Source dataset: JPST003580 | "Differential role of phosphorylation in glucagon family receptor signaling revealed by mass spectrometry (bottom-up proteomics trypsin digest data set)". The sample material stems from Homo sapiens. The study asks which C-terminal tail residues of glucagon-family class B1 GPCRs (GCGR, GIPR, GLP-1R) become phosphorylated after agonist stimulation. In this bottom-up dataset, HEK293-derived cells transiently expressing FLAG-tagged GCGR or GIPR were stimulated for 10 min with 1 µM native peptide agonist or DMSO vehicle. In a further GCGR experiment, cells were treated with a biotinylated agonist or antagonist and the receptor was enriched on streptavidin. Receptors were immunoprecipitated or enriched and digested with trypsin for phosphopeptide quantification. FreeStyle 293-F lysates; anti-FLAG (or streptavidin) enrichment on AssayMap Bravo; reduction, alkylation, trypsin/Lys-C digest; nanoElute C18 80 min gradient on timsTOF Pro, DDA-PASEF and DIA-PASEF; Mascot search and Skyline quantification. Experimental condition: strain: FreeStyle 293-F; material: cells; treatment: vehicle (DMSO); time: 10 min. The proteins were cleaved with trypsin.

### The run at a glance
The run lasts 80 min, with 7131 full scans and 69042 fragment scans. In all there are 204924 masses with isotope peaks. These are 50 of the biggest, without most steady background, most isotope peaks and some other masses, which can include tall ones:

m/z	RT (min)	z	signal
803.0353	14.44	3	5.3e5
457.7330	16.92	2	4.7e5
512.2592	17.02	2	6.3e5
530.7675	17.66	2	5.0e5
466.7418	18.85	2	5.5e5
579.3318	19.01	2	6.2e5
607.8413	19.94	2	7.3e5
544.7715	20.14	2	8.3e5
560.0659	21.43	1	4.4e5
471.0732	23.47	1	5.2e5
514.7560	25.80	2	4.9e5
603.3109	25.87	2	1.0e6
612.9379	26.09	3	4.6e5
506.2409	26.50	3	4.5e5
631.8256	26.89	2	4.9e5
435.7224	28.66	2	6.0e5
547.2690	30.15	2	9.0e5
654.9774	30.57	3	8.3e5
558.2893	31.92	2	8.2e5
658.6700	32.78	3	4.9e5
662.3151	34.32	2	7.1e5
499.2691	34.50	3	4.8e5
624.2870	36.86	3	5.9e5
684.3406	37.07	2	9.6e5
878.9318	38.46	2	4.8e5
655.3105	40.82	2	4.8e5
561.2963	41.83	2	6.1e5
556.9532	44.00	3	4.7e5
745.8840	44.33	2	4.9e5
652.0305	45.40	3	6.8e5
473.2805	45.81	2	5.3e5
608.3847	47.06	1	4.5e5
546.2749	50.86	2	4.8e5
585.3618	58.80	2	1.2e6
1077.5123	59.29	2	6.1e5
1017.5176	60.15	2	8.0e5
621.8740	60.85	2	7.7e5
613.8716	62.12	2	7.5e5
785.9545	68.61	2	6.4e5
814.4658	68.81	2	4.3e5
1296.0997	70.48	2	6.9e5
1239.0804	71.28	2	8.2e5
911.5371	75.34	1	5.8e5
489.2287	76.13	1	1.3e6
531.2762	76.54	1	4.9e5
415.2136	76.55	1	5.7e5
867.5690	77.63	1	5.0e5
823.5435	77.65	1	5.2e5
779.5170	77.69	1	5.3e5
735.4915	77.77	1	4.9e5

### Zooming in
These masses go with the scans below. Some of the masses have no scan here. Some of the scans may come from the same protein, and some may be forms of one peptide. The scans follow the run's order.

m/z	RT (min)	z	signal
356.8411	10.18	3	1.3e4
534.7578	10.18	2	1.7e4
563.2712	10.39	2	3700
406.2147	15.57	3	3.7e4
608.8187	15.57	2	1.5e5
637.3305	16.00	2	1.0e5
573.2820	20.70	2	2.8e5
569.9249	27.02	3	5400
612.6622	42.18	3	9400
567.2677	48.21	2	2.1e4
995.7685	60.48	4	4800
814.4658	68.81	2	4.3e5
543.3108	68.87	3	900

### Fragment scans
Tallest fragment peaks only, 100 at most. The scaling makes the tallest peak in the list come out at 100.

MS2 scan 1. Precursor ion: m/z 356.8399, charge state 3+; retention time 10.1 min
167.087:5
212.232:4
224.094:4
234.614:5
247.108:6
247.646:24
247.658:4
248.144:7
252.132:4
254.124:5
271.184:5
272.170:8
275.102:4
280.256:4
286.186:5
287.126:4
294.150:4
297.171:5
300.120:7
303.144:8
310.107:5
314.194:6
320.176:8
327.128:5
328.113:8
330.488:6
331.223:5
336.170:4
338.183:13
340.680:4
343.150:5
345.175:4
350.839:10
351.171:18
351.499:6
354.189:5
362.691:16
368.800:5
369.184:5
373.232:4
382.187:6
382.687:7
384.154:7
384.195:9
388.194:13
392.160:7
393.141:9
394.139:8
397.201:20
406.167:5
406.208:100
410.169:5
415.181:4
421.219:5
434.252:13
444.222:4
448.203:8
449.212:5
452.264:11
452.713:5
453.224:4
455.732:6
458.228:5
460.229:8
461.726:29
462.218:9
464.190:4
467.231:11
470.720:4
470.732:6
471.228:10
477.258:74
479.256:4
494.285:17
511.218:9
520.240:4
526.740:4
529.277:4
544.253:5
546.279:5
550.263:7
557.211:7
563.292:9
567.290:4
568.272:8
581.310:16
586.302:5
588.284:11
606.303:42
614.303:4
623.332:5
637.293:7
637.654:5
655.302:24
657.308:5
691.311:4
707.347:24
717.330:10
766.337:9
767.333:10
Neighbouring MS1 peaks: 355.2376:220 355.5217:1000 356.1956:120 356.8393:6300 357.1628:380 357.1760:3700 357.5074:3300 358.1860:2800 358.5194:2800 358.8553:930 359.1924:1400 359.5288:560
Candidates:
1. QESTEYRR: near certain
Fragment ions: y3^2+ = 247.646 | y2-NH3 = 314.194 | int YR = 320.176 | b3-H2O = 327.128 | b3-NH3 = 328.113 | y2 = 331.223 | precursor-H2O^3+ = 350.839 | precursor-NH3^3+ = 351.171 | y5^2+ = 362.691 | y6-H2O^2+ = 397.201 | y6^2+ = 406.208 | y7-H2O^2+ = 461.726 | y7-NH3^2+ = 462.218 | y7^2+ = 470.732 | y3-NH3 = 477.258 | y3 = 494.285 | int TEYR = 550.263 | y4-NH3 = 606.303 | y4 = 623.332 | y5-NH3 = 707.347

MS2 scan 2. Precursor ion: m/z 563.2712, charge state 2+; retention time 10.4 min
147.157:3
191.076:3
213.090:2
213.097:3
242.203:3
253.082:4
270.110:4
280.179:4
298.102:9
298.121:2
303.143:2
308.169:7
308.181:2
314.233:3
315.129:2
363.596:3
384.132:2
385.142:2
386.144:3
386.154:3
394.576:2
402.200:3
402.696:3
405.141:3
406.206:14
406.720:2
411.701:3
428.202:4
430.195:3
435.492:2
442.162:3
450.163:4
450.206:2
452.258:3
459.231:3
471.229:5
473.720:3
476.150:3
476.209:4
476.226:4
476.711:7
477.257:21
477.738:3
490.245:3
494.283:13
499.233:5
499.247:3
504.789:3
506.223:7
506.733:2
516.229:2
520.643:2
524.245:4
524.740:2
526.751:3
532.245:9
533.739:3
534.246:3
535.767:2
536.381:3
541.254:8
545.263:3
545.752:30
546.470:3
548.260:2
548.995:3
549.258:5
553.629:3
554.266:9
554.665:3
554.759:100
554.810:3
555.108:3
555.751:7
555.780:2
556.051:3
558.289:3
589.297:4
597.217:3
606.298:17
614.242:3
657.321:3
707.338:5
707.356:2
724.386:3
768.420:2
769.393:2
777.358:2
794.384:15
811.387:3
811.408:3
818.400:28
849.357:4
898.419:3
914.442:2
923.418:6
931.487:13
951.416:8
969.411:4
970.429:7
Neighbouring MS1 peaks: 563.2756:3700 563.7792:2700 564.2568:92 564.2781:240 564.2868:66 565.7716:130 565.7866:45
Candidates:
1. (cam)-QESTEYRR: long shot
Fragment ions: b2-NH3 = 298.102 | b2 = 315.129 | b3-NH3 = 385.142 | y6^2+ = 406.206 | b7^2+ = 476.209 | y3-NH3 = 477.257 | y3 = 494.283 | precursor-H2O^2+ = 554.266 | precursor-NH3^2+ = 554.759 | y4-NH3 = 606.298 | b5-H2O = 614.242 | y5-NH3 = 707.338 | y5 = 724.386 | y6-NH3 = 794.384 | y6 = 811.408 | y7-NH3 = 923.418 | b7 = 951.416

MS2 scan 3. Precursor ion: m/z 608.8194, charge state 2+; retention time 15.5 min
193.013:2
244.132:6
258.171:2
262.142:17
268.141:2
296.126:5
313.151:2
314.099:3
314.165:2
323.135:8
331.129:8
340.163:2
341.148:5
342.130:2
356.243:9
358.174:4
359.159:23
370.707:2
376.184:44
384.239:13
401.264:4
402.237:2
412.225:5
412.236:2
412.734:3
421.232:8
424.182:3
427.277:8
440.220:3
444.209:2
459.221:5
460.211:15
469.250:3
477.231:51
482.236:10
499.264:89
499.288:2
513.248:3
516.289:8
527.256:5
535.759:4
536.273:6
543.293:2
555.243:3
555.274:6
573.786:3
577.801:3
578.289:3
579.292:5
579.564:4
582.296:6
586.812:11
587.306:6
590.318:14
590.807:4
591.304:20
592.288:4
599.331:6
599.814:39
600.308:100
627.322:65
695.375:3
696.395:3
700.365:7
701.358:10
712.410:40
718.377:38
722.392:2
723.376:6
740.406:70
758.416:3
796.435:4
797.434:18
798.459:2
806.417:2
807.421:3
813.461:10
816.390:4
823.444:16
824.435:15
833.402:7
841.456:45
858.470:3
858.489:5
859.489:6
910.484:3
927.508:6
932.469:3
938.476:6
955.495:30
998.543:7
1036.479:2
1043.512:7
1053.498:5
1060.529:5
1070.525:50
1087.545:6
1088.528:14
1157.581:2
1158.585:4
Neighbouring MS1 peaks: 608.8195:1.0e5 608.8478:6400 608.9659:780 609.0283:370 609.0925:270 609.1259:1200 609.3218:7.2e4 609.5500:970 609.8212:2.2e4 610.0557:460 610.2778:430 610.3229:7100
Candidates:
1. RQVDQLTNDK: near certain
Fragment ions: y2-H2O = 244.132 | y2 = 262.142 | b2-NH3 = 268.141 | b5^2+ = 314.165 | a3 = 356.243 | y3-H2O = 358.174 | y3-NH3 = 359.159 | b6^2+ = 370.707 | y3 = 376.184 | b3 = 384.239 | b7-H2O^2+ = 412.225 | b7^2+ = 421.232 | int LTND = 444.209 | y4-H2O = 459.221 | b8-H2O^2+ = 469.250 | y4 = 477.231 | b4-NH3 = 482.236 | b4 = 499.264 | b9-NH3^2+ = 527.256 | y5 = 590.318 | a5 = 599.331 | precursor-H2O^2+ = 599.814 | precursor-NH3^2+ = 600.308 | b5 = 627.322 | y6-H2O = 700.365 | a6 = 712.410 | y6 = 718.377 | b6-H2O = 722.392 | b6-NH3 = 723.376 | b6 = 740.406 | a7 = 813.461 | b7-H2O = 823.444 | b7-NH3 = 824.435 | y7 = 833.402 | b7 = 841.456 | a8 = 927.508 | y8 = 932.469 | b8-NH3 = 938.476 | b8 = 955.495 | y9-NH3 = 1043.512 | b9-NH3 = 1053.498 | y9 = 1060.529 | b9 = 1070.525

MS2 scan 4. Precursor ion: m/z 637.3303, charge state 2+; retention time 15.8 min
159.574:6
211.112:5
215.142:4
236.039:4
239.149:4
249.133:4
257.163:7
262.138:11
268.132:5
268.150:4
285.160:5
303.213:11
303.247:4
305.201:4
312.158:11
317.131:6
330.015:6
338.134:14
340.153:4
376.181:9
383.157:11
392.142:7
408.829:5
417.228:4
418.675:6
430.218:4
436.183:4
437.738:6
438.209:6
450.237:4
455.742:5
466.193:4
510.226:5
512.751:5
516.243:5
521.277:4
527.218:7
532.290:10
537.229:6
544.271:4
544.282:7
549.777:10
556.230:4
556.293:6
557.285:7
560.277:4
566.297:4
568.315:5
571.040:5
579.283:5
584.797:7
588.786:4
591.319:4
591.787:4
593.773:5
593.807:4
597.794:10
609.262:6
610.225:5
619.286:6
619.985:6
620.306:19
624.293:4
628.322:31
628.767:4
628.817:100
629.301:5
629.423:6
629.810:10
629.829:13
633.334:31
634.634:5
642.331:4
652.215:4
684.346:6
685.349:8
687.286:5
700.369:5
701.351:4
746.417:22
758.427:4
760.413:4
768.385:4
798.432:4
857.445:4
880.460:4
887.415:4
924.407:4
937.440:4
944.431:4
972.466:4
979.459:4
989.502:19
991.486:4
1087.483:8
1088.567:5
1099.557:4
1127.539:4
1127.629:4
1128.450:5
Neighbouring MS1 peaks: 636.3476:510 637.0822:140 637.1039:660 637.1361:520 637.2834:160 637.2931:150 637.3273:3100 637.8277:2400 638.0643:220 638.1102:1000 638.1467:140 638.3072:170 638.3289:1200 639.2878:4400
Candidates: unknown

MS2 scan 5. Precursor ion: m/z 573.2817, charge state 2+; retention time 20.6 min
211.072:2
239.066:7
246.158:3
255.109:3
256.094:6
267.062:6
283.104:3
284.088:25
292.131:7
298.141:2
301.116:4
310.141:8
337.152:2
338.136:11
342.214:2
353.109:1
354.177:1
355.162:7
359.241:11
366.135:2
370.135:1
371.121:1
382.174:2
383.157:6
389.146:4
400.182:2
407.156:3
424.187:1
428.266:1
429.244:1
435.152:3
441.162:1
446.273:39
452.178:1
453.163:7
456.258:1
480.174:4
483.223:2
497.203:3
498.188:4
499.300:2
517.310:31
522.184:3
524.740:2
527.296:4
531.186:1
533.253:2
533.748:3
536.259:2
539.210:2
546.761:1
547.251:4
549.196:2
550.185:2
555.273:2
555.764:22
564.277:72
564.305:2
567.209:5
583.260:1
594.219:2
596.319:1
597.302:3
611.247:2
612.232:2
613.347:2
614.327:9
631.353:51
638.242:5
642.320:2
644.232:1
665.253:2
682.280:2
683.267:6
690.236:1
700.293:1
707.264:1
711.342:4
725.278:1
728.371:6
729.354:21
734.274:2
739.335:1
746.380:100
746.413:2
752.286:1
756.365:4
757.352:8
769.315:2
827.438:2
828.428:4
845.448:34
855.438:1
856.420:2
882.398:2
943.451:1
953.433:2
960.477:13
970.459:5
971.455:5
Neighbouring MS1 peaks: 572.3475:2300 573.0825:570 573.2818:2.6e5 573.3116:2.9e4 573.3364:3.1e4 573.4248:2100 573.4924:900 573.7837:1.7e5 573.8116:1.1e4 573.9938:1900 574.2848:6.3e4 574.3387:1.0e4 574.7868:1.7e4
Candidates:
1. (cam)-QDVDNASLAR: toss-up
Fragment ions: y2 = 246.158 | b2-H2O = 283.104 | b2-NH3 = 284.088 | b2 = 301.116 | y3-NH3 = 342.214 | y3 = 359.241 | b3-H2O = 382.174 | b3-NH3 = 383.157 | b3 = 400.182 | y4-H2O = 428.266 | y4-NH3 = 429.244 | y4 = 446.273 | b4-H2O = 497.203 | b4-NH3 = 498.188 | y5-H2O = 499.300 | y5 = 517.310 | precursor-H2O^2+ = 564.277 | b5-H2O = 611.247 | b5-NH3 = 612.232 | y6-H2O = 613.347 | y6-NH3 = 614.327 | y6 = 631.353 | b6-H2O = 682.280 | b6-NH3 = 683.267 | b6 = 700.293 | y7-H2O = 728.371 | y7-NH3 = 729.354 | y7 = 746.380 | b7-H2O = 769.315 | y8-H2O = 827.438 | y8-NH3 = 828.428 | y8 = 845.448 | b8-H2O = 882.398 | y9-NH3 = 943.451 | b9-H2O = 953.433 | y9 = 960.477

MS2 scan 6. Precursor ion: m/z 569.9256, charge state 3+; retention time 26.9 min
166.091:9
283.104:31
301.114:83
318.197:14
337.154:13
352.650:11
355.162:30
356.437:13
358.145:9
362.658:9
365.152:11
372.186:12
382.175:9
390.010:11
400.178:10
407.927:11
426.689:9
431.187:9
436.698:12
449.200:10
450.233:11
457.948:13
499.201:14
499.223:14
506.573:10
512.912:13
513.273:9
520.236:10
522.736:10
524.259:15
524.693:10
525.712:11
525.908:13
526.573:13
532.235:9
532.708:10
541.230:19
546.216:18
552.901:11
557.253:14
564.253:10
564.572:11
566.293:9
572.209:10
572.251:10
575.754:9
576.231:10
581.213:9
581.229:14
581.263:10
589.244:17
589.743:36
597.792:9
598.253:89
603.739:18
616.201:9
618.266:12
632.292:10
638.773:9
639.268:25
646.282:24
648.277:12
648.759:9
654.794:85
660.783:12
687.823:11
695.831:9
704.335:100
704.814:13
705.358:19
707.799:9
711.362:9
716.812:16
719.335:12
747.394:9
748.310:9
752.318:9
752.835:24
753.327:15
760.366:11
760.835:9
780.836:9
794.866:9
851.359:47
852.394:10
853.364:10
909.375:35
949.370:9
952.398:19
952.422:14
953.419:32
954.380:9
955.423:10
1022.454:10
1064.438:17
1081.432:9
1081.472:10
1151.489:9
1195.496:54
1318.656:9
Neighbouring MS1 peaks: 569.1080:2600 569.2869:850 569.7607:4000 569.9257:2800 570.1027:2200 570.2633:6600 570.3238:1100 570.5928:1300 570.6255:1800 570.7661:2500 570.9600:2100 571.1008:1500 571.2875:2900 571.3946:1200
Candidates:
1. DGQVINETSQHHDDL: near certain
Fragment ions: b3-H2O = 283.104 | b3 = 301.114 | a4 = 372.186 | b4-H2O = 382.175 | b4 = 400.178 | y4 = 499.223 | b5 = 513.273 | y9-H2O^2+ = 532.235 | y9-NH3^2+ = 532.708 | y9^2+ = 541.230 | precursor-NH3^3+ = 564.253 | y10-H2O^2+ = 589.244 | y10-NH3^2+ = 589.743 | y10^2+ = 598.253 | y5-H2O = 618.266 | y11-NH3^2+ = 646.282 | y11^2+ = 654.794 | y12^2+ = 704.335 | y7 = 851.359 | y8 = 952.422 | y9-NH3 = 1064.438 | y9 = 1081.472 | y10 = 1195.496

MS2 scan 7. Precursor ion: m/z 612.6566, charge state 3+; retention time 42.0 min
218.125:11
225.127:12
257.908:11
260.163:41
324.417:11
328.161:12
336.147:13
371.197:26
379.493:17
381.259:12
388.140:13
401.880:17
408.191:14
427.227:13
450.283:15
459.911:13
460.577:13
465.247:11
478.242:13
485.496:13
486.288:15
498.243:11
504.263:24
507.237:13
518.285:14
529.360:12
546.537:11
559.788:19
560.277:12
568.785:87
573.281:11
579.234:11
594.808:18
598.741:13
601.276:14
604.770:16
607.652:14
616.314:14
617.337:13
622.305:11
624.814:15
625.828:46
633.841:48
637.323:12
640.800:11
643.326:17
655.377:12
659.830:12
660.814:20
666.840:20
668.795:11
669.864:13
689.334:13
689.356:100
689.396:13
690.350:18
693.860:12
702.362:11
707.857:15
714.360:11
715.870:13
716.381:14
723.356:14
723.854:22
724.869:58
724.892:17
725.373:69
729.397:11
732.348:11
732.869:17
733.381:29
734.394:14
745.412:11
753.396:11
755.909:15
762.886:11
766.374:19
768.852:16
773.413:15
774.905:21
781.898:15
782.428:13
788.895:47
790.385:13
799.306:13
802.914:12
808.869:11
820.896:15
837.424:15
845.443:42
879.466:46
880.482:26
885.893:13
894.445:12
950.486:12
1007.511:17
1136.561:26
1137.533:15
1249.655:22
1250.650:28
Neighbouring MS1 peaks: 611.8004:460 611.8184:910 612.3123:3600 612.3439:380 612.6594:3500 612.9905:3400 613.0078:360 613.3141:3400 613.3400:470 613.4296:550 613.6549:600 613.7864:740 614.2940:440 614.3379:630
Candidates:
1. KLHEEEIQELQAQIQ: near certain
Fragment ions: y2 = 260.163 | int QAQ = 328.161 | y3-NH3 = 371.197 | b8^2+ = 504.263 | b9-H2O^2+ = 559.788 | b9-NH3^2+ = 560.277 | b9^2+ = 568.785 | b10-H2O^2+ = 616.314 | b5 = 637.323 | b11^2+ = 689.356 | b12-H2O^2+ = 715.870 | b12^2+ = 724.869 | b12^2+ M+1 = 725.373 | b6 = 766.374 | b13^2+ = 788.895 | b14^2+ = 845.443 | b7 = 879.466 | b8 = 1007.511 | b9 = 1136.561 | b10 = 1249.655 | b10 M+1 = 1250.650

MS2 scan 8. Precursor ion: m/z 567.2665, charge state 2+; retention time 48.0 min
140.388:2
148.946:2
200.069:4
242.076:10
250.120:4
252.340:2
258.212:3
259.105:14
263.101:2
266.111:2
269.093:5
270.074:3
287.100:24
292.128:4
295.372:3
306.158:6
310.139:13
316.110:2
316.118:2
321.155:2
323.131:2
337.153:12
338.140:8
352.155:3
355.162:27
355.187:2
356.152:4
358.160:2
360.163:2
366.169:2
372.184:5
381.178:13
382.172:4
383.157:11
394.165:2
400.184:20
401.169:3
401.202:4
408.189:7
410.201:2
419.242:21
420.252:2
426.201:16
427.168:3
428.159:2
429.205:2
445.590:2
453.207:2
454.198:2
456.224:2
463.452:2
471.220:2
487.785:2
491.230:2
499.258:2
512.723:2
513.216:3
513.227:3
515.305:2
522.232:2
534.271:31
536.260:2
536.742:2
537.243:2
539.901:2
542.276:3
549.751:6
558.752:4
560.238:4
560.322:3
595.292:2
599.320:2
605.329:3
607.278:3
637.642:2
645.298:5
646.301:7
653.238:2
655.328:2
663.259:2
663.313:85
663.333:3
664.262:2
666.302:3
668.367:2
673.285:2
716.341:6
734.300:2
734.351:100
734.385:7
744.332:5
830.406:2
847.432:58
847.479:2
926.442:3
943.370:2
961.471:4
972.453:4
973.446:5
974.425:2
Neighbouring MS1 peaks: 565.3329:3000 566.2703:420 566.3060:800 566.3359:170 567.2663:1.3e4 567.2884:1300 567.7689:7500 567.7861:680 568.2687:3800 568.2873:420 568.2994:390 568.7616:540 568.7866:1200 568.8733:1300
Candidates:
1. (cam)-DNLAEDIMR: likely
2. D(cam)NLAEDIMR: long shot
Fragment ions (first sequence): a2 = 259.105 | b2-H2O = 269.093 | b2-NH3 = 270.074 | b2 = 287.100 | y2 = 306.158 | int EDI = 358.160 | a3 = 372.184 | b3-H2O = 382.172 | b3-NH3 = 383.157 | b3 = 400.184 | y3 = 419.242 | b4-H2O = 453.207 | b4-NH3 = 454.198 | b4 = 471.220 | y4 = 534.271 | precursor-NH3^2+ = 558.752 | y5-H2O = 645.298 | y5 = 663.313 | y6-H2O = 716.341 | y6 = 734.351 | y7-NH3 = 830.406 | y7 = 847.432 | y8 = 961.471

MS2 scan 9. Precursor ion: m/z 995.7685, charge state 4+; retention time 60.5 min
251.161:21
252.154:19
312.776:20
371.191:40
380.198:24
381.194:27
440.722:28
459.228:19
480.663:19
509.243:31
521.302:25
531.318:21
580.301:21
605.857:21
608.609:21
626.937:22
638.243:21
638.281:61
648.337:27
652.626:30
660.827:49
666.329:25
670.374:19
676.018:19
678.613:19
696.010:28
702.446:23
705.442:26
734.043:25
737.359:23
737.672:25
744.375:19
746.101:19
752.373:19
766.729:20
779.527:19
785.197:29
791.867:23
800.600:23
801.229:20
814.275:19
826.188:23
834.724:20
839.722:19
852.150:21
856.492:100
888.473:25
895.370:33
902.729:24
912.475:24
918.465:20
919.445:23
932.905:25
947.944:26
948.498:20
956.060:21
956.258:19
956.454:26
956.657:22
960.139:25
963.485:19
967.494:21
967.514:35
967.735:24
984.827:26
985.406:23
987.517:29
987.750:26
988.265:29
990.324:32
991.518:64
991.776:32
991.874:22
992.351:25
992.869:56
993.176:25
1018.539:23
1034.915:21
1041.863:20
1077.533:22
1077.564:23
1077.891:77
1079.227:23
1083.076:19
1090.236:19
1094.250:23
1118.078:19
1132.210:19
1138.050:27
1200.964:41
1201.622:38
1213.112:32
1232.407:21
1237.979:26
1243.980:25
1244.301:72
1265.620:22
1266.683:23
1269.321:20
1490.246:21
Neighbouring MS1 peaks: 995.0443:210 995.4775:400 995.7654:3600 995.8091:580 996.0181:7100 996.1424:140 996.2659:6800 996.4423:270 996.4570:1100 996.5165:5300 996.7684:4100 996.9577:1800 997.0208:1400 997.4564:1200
Candidates: none found

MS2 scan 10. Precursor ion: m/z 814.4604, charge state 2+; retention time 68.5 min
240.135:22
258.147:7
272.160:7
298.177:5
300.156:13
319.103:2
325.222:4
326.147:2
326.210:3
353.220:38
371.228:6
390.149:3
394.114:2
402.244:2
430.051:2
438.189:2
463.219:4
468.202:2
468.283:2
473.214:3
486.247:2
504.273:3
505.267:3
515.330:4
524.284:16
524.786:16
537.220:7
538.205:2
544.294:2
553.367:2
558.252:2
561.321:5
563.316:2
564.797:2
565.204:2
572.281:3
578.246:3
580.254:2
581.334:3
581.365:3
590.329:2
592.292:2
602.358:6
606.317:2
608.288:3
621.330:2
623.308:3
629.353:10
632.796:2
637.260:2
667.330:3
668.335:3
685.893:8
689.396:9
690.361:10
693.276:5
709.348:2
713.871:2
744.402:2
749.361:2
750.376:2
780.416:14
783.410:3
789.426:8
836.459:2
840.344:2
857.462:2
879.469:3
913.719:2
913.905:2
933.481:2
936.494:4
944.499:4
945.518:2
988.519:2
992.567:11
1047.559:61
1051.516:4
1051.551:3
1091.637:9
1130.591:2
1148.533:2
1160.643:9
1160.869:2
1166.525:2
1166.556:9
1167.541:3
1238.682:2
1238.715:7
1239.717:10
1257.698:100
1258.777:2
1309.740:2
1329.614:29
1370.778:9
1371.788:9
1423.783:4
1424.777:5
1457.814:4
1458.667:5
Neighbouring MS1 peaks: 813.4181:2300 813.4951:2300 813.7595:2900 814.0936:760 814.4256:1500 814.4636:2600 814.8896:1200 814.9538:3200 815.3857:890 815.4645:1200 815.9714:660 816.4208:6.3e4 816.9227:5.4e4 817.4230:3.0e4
Candidates:
1. (cam)-ISLPLPNFSSLNLR: very likely
Fragment ions: b2-H2O = 240.135 | b2 = 258.147 | int SLP = 298.177 | b3-H2O = 353.220 | b3 = 371.228 | y3 = 402.244 | b4 = 468.283 | y4 = 515.330 | y9^2+ = 524.284 | y9^2+ M+1 = 524.786 | a5 = 553.367 | b5 = 581.365 | y5 = 602.358 | y11^2+ = 629.353 | y12^2+ = 685.893 | y6 = 689.396 | y7 = 836.459 | y8-NH3 = 933.481 | y9 = 1047.559 | y10 = 1160.643 | y11 = 1257.698 | y12 = 1370.778 | y12 M+1 = 1371.788 | y13 = 1457.814

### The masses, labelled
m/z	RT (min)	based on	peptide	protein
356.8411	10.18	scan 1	QESTEYRR	VIM
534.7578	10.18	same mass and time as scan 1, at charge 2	QESTEYRR	VIM
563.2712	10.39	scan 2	(cam)-QESTEYRR (only a guess)	VIM, if the peptide is right
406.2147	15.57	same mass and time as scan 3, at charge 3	RQVDQLTNDK	VIM
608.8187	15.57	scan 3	RQVDQLTNDK	VIM
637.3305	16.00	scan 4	unknown	-
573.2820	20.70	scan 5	(cam)-QDVDNASLAR (uncertain)	VIM, if the peptide is right
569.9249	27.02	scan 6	DGQVINETSQHHDDL	VIM
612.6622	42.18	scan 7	KLHEEEIQELQAQIQ	VIM
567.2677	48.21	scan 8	(cam)-DNLAEDIMR (site uncertain)	VIM
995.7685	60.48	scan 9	unknown	-
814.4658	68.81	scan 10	(cam)-ISLPLPNFSSLNLR	VIM
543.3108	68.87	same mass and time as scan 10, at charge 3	(cam)-ISLPLPNFSSLNLR	VIM

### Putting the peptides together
- Scans 1, 3, 6, 7, 8 and 10: 6 peptides of Vimentin (VIM, P08670). These scans cover residues 159-168, 176-184, 236-250, 314-321, 411-424 and 451-465 of its 466 residues. Scans 2 and 5 may belong here too.